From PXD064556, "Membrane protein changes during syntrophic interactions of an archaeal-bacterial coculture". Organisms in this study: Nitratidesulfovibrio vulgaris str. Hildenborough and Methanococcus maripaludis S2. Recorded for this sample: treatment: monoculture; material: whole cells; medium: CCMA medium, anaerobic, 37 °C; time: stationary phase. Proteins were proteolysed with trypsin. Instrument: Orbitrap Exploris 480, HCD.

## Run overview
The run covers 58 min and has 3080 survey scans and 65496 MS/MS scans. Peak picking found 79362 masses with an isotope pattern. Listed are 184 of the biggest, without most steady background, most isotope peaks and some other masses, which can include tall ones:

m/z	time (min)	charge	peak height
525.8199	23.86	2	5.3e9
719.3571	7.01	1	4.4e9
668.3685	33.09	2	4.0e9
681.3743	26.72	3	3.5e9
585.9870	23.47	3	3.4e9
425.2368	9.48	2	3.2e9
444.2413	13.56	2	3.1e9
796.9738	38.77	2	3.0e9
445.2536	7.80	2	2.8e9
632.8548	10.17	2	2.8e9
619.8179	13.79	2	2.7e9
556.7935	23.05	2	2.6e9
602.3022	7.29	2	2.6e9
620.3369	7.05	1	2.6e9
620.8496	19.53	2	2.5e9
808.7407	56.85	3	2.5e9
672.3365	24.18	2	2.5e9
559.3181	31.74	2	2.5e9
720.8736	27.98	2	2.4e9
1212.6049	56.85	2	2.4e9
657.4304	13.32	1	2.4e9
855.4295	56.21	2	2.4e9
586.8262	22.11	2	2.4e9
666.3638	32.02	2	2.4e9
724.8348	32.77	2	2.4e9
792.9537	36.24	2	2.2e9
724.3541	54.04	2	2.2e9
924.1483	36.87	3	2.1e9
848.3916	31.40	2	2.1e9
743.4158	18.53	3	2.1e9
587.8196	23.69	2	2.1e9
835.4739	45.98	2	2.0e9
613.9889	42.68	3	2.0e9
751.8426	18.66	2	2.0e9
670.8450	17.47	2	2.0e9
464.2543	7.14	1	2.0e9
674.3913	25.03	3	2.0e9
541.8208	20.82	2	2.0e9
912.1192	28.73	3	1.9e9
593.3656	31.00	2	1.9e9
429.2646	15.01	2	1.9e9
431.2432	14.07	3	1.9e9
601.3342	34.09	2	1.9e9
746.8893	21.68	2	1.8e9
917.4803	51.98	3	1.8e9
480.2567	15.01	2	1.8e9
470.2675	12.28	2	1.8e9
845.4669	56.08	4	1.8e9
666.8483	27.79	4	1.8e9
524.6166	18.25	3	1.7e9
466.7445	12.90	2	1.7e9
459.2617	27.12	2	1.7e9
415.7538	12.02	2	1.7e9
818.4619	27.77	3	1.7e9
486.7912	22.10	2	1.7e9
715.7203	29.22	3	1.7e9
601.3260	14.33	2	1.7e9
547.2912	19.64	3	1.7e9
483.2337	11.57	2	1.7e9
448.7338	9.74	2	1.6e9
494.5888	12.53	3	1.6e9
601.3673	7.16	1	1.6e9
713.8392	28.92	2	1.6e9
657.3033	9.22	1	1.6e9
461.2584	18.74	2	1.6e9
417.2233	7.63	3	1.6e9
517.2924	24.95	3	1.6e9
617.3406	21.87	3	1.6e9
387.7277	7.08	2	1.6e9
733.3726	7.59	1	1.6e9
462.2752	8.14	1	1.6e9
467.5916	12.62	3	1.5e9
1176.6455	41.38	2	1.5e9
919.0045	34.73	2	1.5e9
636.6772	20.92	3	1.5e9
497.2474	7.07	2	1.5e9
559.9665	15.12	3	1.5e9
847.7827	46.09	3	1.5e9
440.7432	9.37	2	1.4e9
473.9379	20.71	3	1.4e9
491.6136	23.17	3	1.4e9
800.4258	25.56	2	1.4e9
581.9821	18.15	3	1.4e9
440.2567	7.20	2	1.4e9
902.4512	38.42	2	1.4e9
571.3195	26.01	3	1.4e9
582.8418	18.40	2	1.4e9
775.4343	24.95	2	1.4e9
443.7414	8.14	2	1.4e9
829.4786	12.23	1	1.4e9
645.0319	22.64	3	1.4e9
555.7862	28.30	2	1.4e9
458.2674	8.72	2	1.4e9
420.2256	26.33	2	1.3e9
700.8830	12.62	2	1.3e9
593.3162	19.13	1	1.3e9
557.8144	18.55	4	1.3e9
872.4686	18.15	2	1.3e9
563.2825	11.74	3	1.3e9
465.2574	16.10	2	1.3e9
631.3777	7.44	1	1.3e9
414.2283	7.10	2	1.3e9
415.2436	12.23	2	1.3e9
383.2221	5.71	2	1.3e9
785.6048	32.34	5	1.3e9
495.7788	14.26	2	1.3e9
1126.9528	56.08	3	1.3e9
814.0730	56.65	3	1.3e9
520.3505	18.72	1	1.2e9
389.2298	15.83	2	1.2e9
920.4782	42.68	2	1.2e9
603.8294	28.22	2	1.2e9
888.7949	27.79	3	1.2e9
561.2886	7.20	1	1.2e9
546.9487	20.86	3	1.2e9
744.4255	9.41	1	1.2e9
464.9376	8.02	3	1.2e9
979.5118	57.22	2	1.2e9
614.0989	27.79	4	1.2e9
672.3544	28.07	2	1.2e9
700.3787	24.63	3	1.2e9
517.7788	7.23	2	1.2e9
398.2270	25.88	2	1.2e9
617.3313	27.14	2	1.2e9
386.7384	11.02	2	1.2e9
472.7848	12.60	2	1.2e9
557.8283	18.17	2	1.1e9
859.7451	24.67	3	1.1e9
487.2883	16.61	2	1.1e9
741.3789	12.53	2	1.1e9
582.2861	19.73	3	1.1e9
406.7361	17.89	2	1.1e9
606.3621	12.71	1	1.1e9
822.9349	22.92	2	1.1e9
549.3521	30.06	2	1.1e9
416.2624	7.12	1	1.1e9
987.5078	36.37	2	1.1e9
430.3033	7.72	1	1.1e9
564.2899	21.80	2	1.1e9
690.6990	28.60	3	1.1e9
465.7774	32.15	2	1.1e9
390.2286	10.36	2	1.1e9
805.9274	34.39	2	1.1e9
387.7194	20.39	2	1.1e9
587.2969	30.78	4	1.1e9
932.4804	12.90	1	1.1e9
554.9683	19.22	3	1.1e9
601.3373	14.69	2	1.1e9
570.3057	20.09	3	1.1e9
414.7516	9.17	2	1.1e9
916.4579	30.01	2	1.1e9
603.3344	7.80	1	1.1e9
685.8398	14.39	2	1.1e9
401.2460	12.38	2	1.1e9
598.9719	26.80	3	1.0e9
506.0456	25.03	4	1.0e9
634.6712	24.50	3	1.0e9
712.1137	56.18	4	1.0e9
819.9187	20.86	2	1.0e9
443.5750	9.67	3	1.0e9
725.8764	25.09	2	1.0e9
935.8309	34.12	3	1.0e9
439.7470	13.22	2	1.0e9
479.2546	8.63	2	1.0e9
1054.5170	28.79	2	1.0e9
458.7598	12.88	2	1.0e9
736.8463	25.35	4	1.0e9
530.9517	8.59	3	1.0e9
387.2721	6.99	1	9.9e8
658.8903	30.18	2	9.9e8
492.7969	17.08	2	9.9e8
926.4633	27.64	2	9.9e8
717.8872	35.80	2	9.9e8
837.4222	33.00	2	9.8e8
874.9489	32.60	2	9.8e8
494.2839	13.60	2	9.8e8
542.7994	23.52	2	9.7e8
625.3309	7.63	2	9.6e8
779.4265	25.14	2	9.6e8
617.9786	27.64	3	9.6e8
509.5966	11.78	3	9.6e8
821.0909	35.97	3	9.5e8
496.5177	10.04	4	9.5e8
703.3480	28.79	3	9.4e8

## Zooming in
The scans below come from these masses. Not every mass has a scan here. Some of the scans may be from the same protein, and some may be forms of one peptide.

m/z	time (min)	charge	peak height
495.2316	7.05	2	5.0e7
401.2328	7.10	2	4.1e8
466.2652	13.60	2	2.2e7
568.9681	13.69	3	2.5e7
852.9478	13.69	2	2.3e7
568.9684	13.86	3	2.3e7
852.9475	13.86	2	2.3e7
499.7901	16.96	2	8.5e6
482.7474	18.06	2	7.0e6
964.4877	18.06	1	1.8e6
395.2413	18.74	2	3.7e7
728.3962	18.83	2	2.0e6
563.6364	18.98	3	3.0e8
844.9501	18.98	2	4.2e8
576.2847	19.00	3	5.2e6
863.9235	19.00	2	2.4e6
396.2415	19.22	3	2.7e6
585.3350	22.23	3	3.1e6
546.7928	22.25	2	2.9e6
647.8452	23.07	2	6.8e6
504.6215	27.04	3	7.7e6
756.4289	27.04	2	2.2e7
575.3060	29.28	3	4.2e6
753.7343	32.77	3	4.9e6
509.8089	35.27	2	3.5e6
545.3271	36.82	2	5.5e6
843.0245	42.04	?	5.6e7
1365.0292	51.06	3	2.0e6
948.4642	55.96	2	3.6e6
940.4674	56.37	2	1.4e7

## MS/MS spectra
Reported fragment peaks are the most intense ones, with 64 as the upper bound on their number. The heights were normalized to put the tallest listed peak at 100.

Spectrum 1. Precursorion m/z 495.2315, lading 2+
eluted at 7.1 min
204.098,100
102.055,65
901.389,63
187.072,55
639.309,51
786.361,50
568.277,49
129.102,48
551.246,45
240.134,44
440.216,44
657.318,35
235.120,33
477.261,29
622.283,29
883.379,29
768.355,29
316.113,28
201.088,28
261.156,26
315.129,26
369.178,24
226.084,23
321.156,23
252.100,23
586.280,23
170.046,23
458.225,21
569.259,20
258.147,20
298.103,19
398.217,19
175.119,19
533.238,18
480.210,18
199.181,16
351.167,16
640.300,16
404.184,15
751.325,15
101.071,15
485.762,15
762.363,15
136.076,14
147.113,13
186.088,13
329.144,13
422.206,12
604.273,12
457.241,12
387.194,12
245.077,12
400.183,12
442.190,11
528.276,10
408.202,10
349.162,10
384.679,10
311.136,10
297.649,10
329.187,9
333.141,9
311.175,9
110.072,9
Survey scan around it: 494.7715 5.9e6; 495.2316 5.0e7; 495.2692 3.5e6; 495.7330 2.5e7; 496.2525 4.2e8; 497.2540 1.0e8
Proposed peptide: EKEAQAENA - very high, 99%
Fragment ions: 101.071 (immonium Q), 102.055 (a1), 186.088 (y2-H2O), 187.072 (y2-NH3), 201.088 (internal EA), 204.098 (y2), 240.134 (b2-H2O), 258.147 (b2), 311.136 (internal EAQ-H2O), 315.129 (y3-H2O), 316.113 (y3-NH3), 329.144 (internal EAQ), 333.141 (y3), 369.178 (b3-H2O), 384.679 (b7-H2O++), 387.194 (b3), 400.183 (internal EAQA), 404.184 (y4), 440.216 (b4-H2O), 442.190 (b8-NH3++), 457.241 (internal KEAQ), 458.225 (b4), 568.277 (b5-H2O), 569.259 (b5-NH3), 586.280 (b5), 639.309 (b6-H2O), 640.300 (b6-NH3), 657.318 (b6), 768.355 (b7-H2O), 786.361 (b7), 883.379 (b8-NH3)

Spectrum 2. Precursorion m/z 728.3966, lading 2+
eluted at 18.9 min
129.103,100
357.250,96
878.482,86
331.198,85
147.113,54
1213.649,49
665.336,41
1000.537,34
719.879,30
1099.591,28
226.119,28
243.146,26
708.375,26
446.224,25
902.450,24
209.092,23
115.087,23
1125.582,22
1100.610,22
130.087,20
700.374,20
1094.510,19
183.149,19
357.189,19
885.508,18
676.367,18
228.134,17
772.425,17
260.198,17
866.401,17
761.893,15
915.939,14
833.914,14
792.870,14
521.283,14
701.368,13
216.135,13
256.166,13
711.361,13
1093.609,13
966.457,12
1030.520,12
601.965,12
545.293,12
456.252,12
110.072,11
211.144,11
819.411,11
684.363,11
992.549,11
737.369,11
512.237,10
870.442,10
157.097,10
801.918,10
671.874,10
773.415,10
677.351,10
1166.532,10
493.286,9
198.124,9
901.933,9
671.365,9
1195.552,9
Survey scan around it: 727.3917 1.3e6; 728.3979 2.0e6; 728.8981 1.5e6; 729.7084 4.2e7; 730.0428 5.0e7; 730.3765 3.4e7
Proposed peptide: NKNVDINIVDPSK - very high, 99%
Fragment ions: 129.103 (y1-H2O), 130.087 (y1-NH3), 147.113 (y1), 216.135 (y2-H2O), 226.119 (b2-NH3), 243.146 (b2), 331.198 (y3), 357.189 (b3), 446.224 (y4), 456.252 (b4), 545.293 (y5), 671.365 (y12++), 684.363 (b6), 719.879 (p-NH3++), 772.425 (y7), 885.508 (y8), 992.549 (b9-H2O), 1000.537 (y9), 1099.591 (y10), 1125.582 (b10), 1213.649 (y11)

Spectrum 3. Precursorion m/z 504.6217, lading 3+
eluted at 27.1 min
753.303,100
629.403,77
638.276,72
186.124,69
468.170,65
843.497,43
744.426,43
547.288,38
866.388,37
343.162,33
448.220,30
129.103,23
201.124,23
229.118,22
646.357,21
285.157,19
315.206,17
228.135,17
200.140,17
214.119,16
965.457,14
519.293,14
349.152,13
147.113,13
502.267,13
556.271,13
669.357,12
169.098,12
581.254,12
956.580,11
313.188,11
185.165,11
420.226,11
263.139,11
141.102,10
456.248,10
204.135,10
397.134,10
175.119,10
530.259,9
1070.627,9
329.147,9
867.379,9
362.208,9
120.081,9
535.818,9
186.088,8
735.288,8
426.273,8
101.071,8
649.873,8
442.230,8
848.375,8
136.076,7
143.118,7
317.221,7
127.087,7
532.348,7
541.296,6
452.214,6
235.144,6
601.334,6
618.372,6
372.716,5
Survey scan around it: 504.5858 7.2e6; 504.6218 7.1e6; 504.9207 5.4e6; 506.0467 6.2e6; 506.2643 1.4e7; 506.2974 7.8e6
Proposed peptide: NVDINIVDPSKIGK - very high, 99%
Fragment ions: 129.103 (y1-H2O), 147.113 (y1), 186.124 (a2), 204.135 (y2), 214.119 (b2), 313.188 (internal PSK), 315.206 (y6++), 317.221 (y3), 329.147 (b3), 343.162 (internal DIN), 372.716 (y7++), 426.273 (internal PSKI), 442.230 (b4), 456.248 (internal DINI), 532.348 (y5), 535.818 (y10++), 556.271 (b5), 629.403 (y6), 646.357 (b12-NH3++), 649.873 (y12++), 669.357 (b6), 744.426 (y7), 843.497 (y8), 956.580 (y9), 1070.627 (y10)

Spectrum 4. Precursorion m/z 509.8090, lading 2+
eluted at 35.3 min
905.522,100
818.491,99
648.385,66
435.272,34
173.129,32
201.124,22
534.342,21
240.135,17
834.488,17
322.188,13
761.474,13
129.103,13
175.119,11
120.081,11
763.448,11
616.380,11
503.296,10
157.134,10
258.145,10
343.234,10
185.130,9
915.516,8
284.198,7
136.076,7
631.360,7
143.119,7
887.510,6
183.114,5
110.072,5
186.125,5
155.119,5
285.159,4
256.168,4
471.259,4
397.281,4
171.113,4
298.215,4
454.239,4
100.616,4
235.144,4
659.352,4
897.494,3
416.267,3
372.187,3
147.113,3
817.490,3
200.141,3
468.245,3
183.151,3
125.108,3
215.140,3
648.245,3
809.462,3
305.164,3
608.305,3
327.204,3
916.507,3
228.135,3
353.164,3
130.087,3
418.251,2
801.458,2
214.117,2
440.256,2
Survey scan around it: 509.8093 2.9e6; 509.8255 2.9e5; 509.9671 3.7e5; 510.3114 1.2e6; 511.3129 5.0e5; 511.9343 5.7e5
Proposed peptide: LSGLNVLFR - very high, 99%
Fragment ions: 120.081 (immonium F), 143.119 (internal GL-CO), 171.113 (internal GL), 173.129 (a2), 175.119 (y1), 183.114 (b2-H2O), 186.125 (internal NV-CO), 200.141 (internal LN-CO), 201.124 (b2), 214.117 (internal NV), 228.135 (internal LN), 240.135 (b3-H2O), 258.145 (b3), 285.159 (internal GLN), 305.164 (y2-NH3), 322.188 (y2), 327.204 (internal LNV), 372.187 (internal SGLN), 435.272 (y3), 468.245 (b5-NH3), 534.342 (y4), 631.360 (y5-NH3), 648.385 (y5), 761.474 (y6), 801.458 (y7-NH3), 818.491 (y7), 887.510 (y8-H2O), 905.522 (y8)

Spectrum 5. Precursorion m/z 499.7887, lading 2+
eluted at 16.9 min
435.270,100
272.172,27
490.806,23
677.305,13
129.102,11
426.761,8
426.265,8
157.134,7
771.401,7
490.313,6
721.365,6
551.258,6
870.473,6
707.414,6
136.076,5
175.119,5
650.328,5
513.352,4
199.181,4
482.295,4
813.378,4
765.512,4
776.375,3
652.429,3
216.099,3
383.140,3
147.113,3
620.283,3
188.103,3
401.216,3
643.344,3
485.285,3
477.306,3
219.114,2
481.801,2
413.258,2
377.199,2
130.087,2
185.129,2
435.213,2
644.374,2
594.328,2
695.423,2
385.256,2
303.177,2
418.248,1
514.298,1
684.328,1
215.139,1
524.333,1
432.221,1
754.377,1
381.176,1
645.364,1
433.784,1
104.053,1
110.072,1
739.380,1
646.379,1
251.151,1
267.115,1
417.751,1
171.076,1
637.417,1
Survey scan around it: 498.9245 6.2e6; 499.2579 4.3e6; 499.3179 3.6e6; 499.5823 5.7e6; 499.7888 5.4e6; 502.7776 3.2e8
Proposed peptide: KYLGNYLK - high, 85%
Fragment ions: 129.102 (y1-H2O), 130.087 (y1-NH3), 136.076 (immonium Y), 147.113 (y1), 594.328 (y5), 707.414 (y6), 721.365 (b6-H2O), 739.380 (b6), 870.473 (y7)
Probably co-isolated: HLNADVAVGGMEQR/3 at m/z 499.58, with 175.119 (y1), 251.151 (b2), 303.177 (y2), 432.221 (y3), 551.258 (b5), 620.283 (y5), 650.328 (b6), 677.305 (y6), 776.375 (y7)

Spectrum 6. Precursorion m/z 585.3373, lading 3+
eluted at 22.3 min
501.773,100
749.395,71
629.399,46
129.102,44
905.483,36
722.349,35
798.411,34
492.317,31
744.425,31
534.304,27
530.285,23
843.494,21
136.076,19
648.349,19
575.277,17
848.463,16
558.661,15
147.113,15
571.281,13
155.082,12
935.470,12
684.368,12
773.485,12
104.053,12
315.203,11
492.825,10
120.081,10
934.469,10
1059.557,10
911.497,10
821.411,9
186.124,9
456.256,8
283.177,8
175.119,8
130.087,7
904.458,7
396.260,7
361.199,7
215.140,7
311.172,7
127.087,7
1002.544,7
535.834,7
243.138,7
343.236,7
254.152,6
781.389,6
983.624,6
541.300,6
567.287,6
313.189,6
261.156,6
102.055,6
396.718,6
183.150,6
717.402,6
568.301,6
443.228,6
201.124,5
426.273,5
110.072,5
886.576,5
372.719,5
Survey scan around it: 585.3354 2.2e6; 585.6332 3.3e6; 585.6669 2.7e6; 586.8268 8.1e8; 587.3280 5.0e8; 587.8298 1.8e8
Compared with scan 3, this peptide measures about 242.15 Da heavier. Shared peaks include scan 3's y1, y6, y6++, y7, y7++ and y8. Moved by the same mass: that scan's b2 to 456.256 (b4 here), b3 to 571.281 (b5 here), b4 to 684.368 (b6 here), b5 to 798.411 (b7 here), b6 to 911.497 (b8 here).
Proposed peptide: NKNVDINIVDPSKIGK - very high, 99%
Fragment ions: 129.102 (y1-H2O), 130.087 (y1-NH3), 147.113 (y1), 186.124 (y2-H2O), 313.189 (internal PSK), 315.203 (y6++), 372.719 (y7++), 426.273 (internal PSKI), 456.256 (b4), 571.281 (b5), 629.399 (y6), 684.368 (b6), 744.425 (y7), 781.389 (b7-NH3), 798.411 (b7), 843.494 (y8), 911.497 (b8)
Probably co-isolated: LEKTNYANVFDQANK/3 at m/z 585.63, with 261.156 (y2), 575.277 (y5), 722.349 (y6), 821.411 (y7), 934.469 (b8)

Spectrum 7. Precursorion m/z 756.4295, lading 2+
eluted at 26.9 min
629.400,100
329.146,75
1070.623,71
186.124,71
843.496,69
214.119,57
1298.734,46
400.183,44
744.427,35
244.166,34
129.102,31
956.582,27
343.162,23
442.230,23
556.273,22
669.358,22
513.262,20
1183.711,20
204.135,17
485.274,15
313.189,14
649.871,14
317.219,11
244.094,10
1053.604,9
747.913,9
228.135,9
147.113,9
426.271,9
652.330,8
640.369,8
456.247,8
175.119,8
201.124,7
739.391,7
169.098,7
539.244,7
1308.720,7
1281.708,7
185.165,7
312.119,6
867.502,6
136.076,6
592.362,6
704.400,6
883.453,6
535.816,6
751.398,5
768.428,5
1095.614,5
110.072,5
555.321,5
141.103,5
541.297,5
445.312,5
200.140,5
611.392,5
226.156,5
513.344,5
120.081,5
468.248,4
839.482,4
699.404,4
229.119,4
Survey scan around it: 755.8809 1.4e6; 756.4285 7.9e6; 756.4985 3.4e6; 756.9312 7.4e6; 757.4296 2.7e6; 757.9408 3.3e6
Same neutral mass as scan 3, in a different charge state and at about the same time. Shared peaks include scan 3's y3, y6, y7, y8, y9, y10, y10++ and y12++.
Proposed peptide: NVDINIVDPSKIGK - very high, 99%
Fragment ions: 129.102 (y1-H2O), 147.113 (y1), 186.124 (a2), 200.140 (internal IN-CO), 201.124 (internal DI-CO), 204.135 (y2), 214.119 (b2), 228.135 (internal IN), 229.119 (internal DI), 312.119 (b3-NH3), 313.189 (internal PSK), 317.219 (y3), 329.146 (b3), 343.162 (internal DIN), 426.271 (internal PSKI), 442.230 (b4), 445.312 (y4), 456.247 (internal DINI), 535.816 (y10++), 539.244 (b5-NH3), 556.273 (b5), 592.362 (y11++), 611.392 (y6-H2O), 629.400 (y6), 649.871 (y12++), 652.330 (b6-NH3), 669.358 (b6), 699.404 (y13++), 744.427 (y7), 747.913 (p-NH3++), 751.398 (b7-NH3), 768.428 (b7), 843.496 (y8), 883.453 (b8), 956.582 (y9), 1053.604 (y10-NH3), 1070.623 (y10), 1183.711 (y11), 1281.708 (y12-NH3), 1298.734 (y12), 1308.720 (b12)

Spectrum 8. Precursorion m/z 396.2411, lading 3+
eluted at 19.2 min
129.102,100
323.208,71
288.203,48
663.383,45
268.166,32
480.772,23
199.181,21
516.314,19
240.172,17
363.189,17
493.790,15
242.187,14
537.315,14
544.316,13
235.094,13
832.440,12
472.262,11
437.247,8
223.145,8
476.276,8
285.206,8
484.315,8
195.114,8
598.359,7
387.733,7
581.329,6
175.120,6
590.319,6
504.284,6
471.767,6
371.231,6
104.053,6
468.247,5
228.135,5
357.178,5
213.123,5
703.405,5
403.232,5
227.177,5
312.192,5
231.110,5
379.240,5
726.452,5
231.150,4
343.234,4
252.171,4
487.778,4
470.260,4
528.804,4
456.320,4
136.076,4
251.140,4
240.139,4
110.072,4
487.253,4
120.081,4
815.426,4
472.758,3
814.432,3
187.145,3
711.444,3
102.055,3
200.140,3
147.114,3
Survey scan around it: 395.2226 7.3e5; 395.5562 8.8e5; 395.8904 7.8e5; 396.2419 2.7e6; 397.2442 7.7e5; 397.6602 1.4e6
Proposed peptide: LIKELNIKTD - very high, 99%
Fragment ions: 102.055 (immonium E), 199.181 (a2), 227.177 (b2), 235.094 (y2), 343.234 (internal IKT), 357.178 (internal ELN), 363.189 (y3), 371.231 (internal IKE), 456.320 (a4), 470.260 (internal ELNI), 471.767 (y8-H2O++), 472.262 (y8-NH3++), 476.276 (y4), 480.772 (y8++), 484.315 (b4), 528.804 (y9-NH3++), 537.315 (y9++), 590.319 (y5), 703.405 (y6), 711.444 (b6), 814.432 (y7-H2O), 815.426 (y7-NH3), 832.440 (y7)

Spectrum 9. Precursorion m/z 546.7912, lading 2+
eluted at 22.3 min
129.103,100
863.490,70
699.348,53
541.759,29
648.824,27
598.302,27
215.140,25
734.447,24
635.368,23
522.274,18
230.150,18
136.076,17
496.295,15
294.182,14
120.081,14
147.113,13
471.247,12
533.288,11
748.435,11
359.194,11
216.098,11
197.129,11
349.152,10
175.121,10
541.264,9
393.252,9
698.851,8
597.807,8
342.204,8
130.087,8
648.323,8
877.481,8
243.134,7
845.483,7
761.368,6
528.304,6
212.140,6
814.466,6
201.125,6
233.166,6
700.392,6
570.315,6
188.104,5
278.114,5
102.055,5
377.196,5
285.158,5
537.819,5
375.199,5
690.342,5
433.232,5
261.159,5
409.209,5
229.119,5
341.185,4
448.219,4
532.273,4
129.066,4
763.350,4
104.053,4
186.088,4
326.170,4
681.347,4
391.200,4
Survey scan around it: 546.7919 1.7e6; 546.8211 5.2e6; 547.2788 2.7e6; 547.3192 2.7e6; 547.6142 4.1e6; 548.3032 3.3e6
Proposed peptide: NTELIFNNK - high, 90%
Fragment ions: 102.055 (immonium E), 120.081 (immonium F), 129.103 (y1-H2O), 130.087 (y1-NH3), 147.113 (y1), 188.104 (a2), 216.098 (b2), 261.159 (y2), 375.199 (y3), 522.274 (y4), 748.435 (y6), 877.481 (y7)
Probably co-isolated: TKEVLEVFK/2 at m/z 546.82, with 230.150 (b2), 294.182 (y2), 359.194 (b3), 393.252 (y3), 700.392 (b6), 734.447 (y6), 863.490 (y7)

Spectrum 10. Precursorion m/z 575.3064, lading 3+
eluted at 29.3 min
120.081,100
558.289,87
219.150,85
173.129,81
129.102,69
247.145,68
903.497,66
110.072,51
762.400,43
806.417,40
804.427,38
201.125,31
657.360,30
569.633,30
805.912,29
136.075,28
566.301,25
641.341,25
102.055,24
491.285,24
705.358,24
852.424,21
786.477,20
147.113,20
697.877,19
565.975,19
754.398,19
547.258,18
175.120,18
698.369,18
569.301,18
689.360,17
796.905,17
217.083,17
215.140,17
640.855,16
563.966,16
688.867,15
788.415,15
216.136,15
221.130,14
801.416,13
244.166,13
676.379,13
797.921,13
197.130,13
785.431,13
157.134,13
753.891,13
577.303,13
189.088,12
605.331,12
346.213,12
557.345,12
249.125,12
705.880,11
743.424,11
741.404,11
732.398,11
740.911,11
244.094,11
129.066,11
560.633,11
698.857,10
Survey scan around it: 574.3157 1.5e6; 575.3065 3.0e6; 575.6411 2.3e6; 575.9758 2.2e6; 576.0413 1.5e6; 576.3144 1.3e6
Proposed peptide: no reliable match

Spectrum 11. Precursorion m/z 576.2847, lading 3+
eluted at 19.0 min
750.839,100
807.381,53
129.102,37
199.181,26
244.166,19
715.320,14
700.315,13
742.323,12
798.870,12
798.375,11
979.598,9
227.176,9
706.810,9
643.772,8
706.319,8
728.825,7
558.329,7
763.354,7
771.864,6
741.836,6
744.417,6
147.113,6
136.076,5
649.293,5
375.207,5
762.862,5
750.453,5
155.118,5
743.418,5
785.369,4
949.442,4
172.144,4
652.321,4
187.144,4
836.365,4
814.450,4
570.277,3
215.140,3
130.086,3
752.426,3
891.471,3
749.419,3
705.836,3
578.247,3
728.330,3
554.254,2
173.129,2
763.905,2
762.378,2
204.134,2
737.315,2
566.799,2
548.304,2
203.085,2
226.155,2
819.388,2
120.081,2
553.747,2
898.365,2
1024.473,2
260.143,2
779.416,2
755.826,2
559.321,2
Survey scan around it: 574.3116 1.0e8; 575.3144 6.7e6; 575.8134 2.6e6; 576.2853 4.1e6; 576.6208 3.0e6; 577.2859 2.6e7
Proposed peptide: ILTIMKEKEAQAENA and a calcium ion in place of two protons (+37.947 Da), position not fixed by the fragments - high, 90%
Fragment ions: 187.144 (internal LT-CO), 199.181 (a2), 215.140 (internal LT), 227.176 (b2), 260.143 (internal MK), 570.277 (p-H2O+++), 578.247 (y10++), 643.772 (y11++), 700.315 (y12++), 741.836 (y13-H2O++), 742.323 (y13-NH3++), 750.839 (y13++), 762.378 (b13++), 798.375 (y14-H2O++), 798.870 (y14-NH3++), 807.381 (y14++), 898.365 (y8)

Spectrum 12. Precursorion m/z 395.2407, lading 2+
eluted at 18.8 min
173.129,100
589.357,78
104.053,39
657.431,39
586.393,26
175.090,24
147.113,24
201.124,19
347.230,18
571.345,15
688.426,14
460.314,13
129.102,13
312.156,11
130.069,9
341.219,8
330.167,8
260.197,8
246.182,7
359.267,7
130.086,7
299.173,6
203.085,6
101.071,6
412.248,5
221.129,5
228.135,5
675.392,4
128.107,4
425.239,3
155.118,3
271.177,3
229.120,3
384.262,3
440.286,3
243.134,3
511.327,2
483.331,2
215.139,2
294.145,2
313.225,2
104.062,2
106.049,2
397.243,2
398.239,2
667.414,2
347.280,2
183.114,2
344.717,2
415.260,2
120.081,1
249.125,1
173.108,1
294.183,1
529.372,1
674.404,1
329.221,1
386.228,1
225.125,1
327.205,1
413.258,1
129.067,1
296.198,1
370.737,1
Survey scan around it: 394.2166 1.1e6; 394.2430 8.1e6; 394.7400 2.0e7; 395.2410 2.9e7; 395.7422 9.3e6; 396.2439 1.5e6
Proposed peptide: TVEISIK - very high, 99%
Fragment ions: 129.102 (y1-H2O), 130.086 (y1-NH3), 147.113 (y1), 173.129 (a2), 183.114 (b2-H2O), 201.124 (b2), 215.139 (internal EI-CO), 225.125 (internal EI-H2O), 229.120 (internal VE), 243.134 (internal EI), 260.197 (y2), 312.156 (b3-H2O), 329.221 (y3-H2O), 330.167 (b3), 344.717 (y6++), 347.230 (y3), 425.239 (b4-H2O), 460.314 (y4), 571.345 (y5-H2O), 589.357 (y5), 688.426 (y6)

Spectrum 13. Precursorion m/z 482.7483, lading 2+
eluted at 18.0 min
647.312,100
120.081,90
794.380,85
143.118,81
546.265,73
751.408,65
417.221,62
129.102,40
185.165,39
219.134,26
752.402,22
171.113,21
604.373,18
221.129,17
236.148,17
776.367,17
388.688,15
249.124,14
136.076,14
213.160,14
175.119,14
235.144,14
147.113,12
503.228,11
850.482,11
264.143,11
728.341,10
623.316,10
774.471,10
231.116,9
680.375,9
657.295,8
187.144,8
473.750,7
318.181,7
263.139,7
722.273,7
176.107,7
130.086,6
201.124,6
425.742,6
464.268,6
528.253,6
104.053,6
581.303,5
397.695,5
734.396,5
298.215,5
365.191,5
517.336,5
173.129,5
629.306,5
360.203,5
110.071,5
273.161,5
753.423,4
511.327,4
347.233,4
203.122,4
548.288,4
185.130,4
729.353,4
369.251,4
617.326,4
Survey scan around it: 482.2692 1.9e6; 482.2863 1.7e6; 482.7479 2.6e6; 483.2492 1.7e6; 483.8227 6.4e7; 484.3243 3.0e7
Proposed peptide: GIFTEGANR - very high, 99%
Fragment ions: 120.081 (immonium F), 143.118 (a2), 171.113 (b2), 175.119 (y1), 221.129 (internal FT-CO), 249.124 (internal FT), 318.181 (b3), 360.203 (y3), 388.688 (y7-H2O++), 397.695 (y7++), 417.221 (y4), 528.253 (y5-H2O), 546.265 (y5), 629.306 (y6-H2O), 647.312 (y6), 776.367 (y7-H2O), 794.380 (y7)

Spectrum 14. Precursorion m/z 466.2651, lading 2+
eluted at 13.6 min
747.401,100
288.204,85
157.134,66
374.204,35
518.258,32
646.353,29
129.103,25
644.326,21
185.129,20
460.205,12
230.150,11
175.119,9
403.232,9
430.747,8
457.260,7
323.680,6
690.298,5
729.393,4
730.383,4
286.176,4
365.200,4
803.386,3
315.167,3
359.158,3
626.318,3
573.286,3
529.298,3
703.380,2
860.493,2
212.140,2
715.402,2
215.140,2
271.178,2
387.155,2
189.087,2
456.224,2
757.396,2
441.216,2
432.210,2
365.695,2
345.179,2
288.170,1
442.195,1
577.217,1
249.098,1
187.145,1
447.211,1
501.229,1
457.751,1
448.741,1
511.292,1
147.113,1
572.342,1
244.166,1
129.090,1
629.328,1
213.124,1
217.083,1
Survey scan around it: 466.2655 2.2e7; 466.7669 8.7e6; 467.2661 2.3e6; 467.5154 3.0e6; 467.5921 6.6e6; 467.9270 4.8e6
Proposed peptide: no peptide assigned

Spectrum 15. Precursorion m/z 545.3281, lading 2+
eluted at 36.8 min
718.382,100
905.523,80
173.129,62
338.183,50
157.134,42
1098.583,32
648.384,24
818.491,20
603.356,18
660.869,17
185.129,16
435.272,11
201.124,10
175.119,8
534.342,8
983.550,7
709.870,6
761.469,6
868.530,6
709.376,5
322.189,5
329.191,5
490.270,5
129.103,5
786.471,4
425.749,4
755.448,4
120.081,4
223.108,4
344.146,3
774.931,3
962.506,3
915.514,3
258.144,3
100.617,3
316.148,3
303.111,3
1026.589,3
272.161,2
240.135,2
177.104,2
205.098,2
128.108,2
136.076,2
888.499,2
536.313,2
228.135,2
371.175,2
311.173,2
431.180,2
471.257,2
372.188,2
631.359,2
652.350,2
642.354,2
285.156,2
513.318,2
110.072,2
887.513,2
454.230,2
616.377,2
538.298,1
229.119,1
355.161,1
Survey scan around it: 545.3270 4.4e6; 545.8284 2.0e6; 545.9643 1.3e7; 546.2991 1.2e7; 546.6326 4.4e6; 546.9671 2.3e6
Compared with scan 4, this peptide measures about 71.04 Da heavier. Recurring here: that scan's y1, y2, y3, y4, y5, y6, y7 and y8. Shifted by that mass: that scan's b2 to 272.161 (b3 here).
Proposed peptide: ALSGLNVLFR - very high, 99%
Fragment ions: 120.081 (immonium F), 157.134 (a2), 175.119 (y1), 185.129 (b2), 240.135 (internal LSG-H2O), 258.144 (internal LSG), 272.161 (b3), 285.156 (internal GLN), 311.173 (b4-H2O), 322.189 (y2), 372.188 (internal SGLN), 435.272 (y3), 534.342 (y4), 538.298 (b6-H2O), 631.359 (y5-NH3), 648.384 (y5), 761.469 (y6), 818.491 (y7), 887.513 (y8-H2O), 888.499 (y8-NH3), 905.523 (y8)

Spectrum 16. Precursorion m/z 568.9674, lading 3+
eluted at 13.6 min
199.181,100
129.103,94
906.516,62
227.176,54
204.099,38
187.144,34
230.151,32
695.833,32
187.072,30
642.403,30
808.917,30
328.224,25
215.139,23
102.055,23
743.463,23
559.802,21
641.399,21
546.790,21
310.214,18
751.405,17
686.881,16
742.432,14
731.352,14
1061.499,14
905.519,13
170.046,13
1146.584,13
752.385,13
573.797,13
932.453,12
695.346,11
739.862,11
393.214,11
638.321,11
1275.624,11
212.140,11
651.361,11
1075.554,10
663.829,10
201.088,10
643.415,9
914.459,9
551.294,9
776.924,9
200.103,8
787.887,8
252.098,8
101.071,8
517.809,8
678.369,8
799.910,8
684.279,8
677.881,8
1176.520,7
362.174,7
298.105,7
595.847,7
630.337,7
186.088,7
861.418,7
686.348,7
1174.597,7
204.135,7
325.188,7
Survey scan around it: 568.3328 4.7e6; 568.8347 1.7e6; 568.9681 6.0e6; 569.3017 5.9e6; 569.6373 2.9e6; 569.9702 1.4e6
Against scan 11, this peptide measures about 21.95 Da lighter. Recurring here: that scan's b2. Moved by the same mass, divided by the ion's charge: scan 11's b13++ to 751.405, y13++ to 739.862.
Proposed peptide: ILTIM(ox)KEKEAQAENA - high, 90%
Fragment ions: 101.071 (immonium Q), 102.055 (immonium E), 186.088 (y2-H2O), 187.072 (y2-NH3), 199.181 (a2), 204.099 (y2), 227.176 (b2), 310.214 (b3-H2O), 328.224 (b3), 362.174 (internal TIM(ox)), 651.361 (b11++), 677.881 (b12-H2O++), 678.369 (b12-NH3++), 686.881 (b12++), 731.352 (y13-NH3++), 739.862 (y13++), 751.405 (b13++), 787.887 (y14-NH3++), 799.910 (b14-NH3++)

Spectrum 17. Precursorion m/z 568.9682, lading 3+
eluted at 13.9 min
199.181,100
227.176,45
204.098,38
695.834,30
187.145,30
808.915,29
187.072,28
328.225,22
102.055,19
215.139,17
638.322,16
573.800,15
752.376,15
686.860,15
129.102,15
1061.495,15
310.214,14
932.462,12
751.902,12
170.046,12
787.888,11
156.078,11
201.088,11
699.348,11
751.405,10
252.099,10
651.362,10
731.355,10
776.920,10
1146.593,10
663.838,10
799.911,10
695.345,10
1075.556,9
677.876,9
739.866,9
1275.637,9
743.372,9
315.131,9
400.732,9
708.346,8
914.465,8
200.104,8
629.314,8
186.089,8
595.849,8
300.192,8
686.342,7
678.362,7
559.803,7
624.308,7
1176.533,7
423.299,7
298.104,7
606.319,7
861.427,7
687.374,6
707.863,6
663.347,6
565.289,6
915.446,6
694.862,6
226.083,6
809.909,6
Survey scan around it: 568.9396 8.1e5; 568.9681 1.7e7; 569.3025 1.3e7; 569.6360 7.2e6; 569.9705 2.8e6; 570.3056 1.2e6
The same precursor as scan 16 and at about the same time. Shared peaks include scan 16's b2, b3, b11++, b13++, y2 and y13++.
Proposed peptide: ILTIM(ox)KEKEAQAENA - high, 90%
Fragment ions: 102.055 (immonium E), 186.089 (y2-H2O), 187.072 (y2-NH3), 199.181 (a2), 204.098 (y2), 227.176 (b2), 310.214 (b3-H2O), 315.131 (y3-H2O), 328.225 (b3), 423.299 (b4-H2O), 651.362 (b11++), 677.876 (b12-H2O++), 678.362 (b12-NH3++), 707.863 (y13-CH4SO++), 731.355 (y13-NH3++), 739.866 (y13++), 751.405 (b13++), 751.902 (b13++ 13C), 787.888 (y14-NH3++), 799.911 (b14-NH3++)

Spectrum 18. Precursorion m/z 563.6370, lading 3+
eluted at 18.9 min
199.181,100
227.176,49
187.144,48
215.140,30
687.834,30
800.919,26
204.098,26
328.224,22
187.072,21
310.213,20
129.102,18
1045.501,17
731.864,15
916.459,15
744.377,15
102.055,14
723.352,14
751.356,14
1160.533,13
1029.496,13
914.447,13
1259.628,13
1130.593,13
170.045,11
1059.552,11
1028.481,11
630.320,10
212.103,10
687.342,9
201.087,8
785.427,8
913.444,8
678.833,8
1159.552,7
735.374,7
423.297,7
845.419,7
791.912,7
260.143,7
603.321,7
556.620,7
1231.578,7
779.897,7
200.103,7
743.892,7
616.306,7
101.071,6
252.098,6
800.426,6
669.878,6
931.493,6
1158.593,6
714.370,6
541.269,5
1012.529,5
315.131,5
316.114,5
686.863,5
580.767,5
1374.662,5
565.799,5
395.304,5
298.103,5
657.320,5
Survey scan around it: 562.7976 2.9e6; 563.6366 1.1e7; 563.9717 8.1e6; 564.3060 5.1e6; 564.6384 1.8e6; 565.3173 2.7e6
Relative to scan 16, the neutral mass is about 15.99 Da lighter. Shared peaks include scan 16's b2, b3 and y2. Moved by the same mass, divided by the ion's charge: that scan's y13++ to 731.864.
Proposed peptide: ILTIMKEKEAQAENA - high, 90%
Fragment ions: 101.071 (immonium Q), 102.055 (immonium E), 187.072 (y2-NH3), 199.181 (a2), 204.098 (y2), 227.176 (b2), 310.213 (b3-H2O), 315.131 (y3-H2O), 316.114 (y3-NH3), 328.224 (b3), 423.297 (b4-H2O), 669.878 (b12-H2O++), 723.352 (y13-NH3++), 731.864 (y13++), 779.897 (y14-NH3++), 791.912 (b14-NH3++), 800.426 (b14++)

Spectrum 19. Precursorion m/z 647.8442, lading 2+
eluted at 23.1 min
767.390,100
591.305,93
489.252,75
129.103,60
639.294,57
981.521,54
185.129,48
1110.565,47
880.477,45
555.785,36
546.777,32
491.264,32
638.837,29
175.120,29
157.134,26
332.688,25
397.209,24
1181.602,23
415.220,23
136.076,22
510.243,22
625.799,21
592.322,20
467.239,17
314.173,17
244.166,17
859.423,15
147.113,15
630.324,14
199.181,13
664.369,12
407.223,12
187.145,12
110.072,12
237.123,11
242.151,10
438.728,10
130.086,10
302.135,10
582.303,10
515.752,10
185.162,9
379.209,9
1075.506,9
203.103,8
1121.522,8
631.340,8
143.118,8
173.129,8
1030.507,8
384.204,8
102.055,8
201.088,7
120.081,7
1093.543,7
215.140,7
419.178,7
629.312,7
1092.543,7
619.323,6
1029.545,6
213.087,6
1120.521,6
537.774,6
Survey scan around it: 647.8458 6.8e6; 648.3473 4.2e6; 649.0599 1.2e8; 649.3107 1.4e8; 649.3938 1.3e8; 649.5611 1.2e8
Proposed peptide: IAETIKEMGFR - very high, 99%
Fragment ions: 102.055 (immonium E), 120.081 (immonium F), 157.134 (a2), 175.120 (y1), 185.129 (b2), 187.145 (internal TI-CO), 201.088 (internal AE), 215.140 (internal TI), 302.135 (internal AET), 314.173 (b3), 379.209 (y3), 397.209 (b4-H2O), 415.220 (b4), 491.264 (y8++), 546.777 (y9-H2O++), 555.785 (y9++), 582.303 (y10-H2O++), 591.305 (y10++), 638.837 (p-H2O++), 639.294 (y5), 767.390 (y6), 880.477 (y7), 981.521 (y8), 1093.543 (y9-NH3), 1110.565 (y9), 1181.602 (y10)

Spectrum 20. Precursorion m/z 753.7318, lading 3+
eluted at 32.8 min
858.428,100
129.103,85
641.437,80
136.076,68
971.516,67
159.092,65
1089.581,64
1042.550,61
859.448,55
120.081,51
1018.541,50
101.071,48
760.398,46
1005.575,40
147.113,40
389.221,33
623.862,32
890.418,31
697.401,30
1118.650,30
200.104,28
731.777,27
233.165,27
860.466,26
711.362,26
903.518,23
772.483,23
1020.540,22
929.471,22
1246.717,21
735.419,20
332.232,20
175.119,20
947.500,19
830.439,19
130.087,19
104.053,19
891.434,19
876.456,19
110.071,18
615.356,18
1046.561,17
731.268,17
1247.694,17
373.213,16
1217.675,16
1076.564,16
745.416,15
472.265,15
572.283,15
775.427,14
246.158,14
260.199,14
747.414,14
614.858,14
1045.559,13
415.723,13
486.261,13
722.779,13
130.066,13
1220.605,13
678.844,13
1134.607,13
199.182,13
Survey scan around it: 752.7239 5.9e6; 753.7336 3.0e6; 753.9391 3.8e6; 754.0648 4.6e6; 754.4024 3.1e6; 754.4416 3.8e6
Proposed peptide: none found

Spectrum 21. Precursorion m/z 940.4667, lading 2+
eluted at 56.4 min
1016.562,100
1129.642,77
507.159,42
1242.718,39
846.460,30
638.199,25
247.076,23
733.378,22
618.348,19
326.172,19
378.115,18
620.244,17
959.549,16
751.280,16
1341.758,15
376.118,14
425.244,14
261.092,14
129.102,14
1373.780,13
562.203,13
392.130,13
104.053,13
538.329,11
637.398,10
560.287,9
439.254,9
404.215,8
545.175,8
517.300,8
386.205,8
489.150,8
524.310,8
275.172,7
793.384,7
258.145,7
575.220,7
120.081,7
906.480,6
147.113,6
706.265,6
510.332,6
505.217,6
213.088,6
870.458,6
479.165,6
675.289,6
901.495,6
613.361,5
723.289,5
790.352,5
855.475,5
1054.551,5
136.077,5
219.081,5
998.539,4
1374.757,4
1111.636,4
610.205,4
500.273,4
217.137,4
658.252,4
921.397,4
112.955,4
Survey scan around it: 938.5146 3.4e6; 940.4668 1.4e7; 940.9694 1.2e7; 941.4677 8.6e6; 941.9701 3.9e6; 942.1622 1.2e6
Proposed peptide: MDMEMILGLIDTLEQK - very high, 99%
Fragment ions: 104.053 (immonium M), 129.102 (y1-H2O), 147.113 (y1), 219.081 (a2), 247.076 (b2), 258.145 (y2-NH3), 261.092 (internal ME), 275.172 (y2), 376.118 (internal DME), 378.115 (b3), 386.205 (y3-H2O), 392.130 (internal MEM), 404.215 (y3), 479.165 (a4), 489.150 (b4-H2O), 500.273 (y4-NH3), 505.217 (internal MEMI), 507.159 (b4), 517.300 (y4), 610.205 (a5), 613.361 (y11-NH3++), 618.348 (y5), 638.199 (b5), 723.289 (a6), 733.378 (y6), 751.280 (b6), 846.460 (y7), 921.397 (b8), 959.549 (y8), 1016.562 (y9), 1111.636 (y10-H2O), 1129.642 (y10), 1242.718 (y11), 1373.780 (y12)

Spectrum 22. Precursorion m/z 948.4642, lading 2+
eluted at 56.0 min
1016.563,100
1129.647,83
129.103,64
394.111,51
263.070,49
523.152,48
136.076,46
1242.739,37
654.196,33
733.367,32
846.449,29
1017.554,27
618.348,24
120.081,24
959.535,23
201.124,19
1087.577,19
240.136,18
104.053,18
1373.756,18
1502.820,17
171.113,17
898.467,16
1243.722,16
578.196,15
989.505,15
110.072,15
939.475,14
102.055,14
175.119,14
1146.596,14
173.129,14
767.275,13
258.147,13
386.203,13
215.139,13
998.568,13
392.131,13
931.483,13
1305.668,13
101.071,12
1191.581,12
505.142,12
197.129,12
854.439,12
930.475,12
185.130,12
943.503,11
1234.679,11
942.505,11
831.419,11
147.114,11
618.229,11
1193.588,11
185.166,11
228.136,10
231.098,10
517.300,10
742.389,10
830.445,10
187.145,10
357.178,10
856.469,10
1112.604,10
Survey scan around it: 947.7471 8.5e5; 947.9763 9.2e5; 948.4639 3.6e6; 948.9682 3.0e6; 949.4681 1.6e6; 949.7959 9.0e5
Relative to scan 21, this peptide measures about 16.00 Da heavier. Recurring here: scan 21's y5, y6, y7, y8, y9, y10, y11 and y12. Moved by the same mass: that scan's b2 to 263.070, b3 to 394.111, b4 to 523.152, b5 to 654.196, b6 to 767.275.
Proposed peptide: M(ox)DMEMILGLIDTLEQK - very high, 98%
Fragment ions: 101.071 (immonium Q), 102.055 (immonium E), 104.053 (immonium M), 129.103 (y1-H2O), 147.114 (y1), 171.113 (internal LG), 187.145 (internal TL-CO), 197.129 (internal TL-H2O), 215.139 (internal TL), 258.147 (y2-NH3), 263.070 (b2), 386.203 (y3-H2O), 392.131 (internal MEM), 394.111 (b3), 505.142 (b4-H2O), 517.300 (y4), 523.152 (b4), 618.348 (y5), 654.196 (b5), 733.367 (y6), 767.275 (b6), 846.449 (y7), 939.475 (p-H2O++), 942.505 (y8-NH3), 943.503 (y8-NH3 13C), 959.535 (y8), 998.568 (y9-H2O), 1016.563 (y9), 1112.604 (y10-NH3), 1129.647 (y10), 1242.739 (y11), 1373.756 (y12), 1502.820 (y13)

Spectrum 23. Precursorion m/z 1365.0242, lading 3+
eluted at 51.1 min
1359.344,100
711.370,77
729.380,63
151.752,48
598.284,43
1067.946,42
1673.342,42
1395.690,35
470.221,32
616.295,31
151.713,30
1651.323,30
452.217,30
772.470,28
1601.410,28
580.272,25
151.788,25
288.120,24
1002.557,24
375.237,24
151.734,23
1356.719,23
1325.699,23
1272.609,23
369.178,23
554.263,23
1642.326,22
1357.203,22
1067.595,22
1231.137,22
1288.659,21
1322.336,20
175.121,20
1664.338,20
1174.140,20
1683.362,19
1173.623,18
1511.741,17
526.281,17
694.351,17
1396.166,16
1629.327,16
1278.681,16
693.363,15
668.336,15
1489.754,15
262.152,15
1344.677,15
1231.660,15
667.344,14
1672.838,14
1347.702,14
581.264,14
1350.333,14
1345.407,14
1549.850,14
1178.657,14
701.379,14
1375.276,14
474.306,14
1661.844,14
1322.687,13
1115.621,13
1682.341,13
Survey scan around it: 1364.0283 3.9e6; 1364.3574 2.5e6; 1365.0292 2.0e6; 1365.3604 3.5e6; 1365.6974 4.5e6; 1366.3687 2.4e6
Proposed peptide: not identified

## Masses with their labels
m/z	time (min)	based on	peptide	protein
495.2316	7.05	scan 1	EKEAQAENA	rpl29
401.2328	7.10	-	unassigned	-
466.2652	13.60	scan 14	unassigned	-
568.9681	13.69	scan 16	ILTIM(ox)KEKEAQAENA	rpl29
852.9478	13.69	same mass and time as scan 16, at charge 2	ILTIM(ox)KEKEAQAENA	rpl29
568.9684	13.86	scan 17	ILTIM(ox)KEKEAQAENA	rpl29
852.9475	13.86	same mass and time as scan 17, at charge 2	ILTIM(ox)KEKEAQAENA	rpl29
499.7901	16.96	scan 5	KYLGNYLK	Glycoside hydrolase, family 57 (Q6LXQ8)
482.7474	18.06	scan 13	GIFTEGANR	Glycoside hydrolase, family 57 (Q6LXQ8)
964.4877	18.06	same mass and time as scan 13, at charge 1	GIFTEGANR	Glycoside hydrolase, family 57 (Q6LXQ8)
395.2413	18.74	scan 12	TVEISIK	Uncharacterized protein (Q6M0H8)
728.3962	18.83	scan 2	NKNVDINIVDPSK	Uncharacterized protein (Q6M0H8)
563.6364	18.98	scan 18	ILTIMKEKEAQAENA	rpl29
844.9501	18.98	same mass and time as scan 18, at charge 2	ILTIMKEKEAQAENA	rpl29
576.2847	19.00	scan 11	ILTIMKEKEAQAENA plus a calcium ion in place of two protons (+37.947 Da), site not determined	rpl29
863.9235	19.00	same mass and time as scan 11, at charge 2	ILTIMKEKEAQAENA, carrying a calcium ion in place of two protons (+37.947 Da) at an undetermined site	rpl29
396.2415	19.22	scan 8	LIKELNIKTD	Uncharacterized protein (Q6M0H8)
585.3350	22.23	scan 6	NKNVDINIVDPSKIGK	Uncharacterized protein (Q6M0H8)
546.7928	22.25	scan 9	NTELIFNNK	Glycoside hydrolase, family 57 (Q6LXQ8)
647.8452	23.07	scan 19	IAETIKEMGFR	Glycoside hydrolase, family 57 (Q6LXQ8)
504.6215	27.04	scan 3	NVDINIVDPSKIGK	Uncharacterized protein (Q6M0H8)
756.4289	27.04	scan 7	NVDINIVDPSKIGK	Uncharacterized protein (Q6M0H8)
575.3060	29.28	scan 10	unassigned	-
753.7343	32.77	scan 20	unassigned	-
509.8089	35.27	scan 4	LSGLNVLFR	Glycoside hydrolase, family 57 (Q6LXQ8)
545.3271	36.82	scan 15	ALSGLNVLFR	Glycoside hydrolase, family 57 (Q6LXQ8)
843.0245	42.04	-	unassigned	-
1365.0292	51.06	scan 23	unassigned	-
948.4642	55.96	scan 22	M(ox)DMEMILGLIDTLEQK	Uncharacterized protein (Q6M0H8)
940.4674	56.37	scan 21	MDMEMILGLIDTLEQK	Uncharacterized protein (Q6M0H8)

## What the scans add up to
- Scans 1, 11, 16, 17 and 18: 2 peptides of Large ribosomal subunit protein uL29 (rpl29, Q6LXE6). These scans cover residues 57-71 of its 71 residues.
- Scans 2, 3, 6, 7, 8, 12, 21 and 22: 6 peptides of Uncharacterized protein (MMP0292, Q6M0H8). These scans cover residues 1-16 and 29-61 of its 61 residues.
- Scans 4, 5, 9, 13, 15 and 19: 6 peptides of Glycoside hydrolase, family 57 (MMP1291, Q6LXQ8). These scans cover residues 143-171, 184-193 and 324-331 of its 407 residues.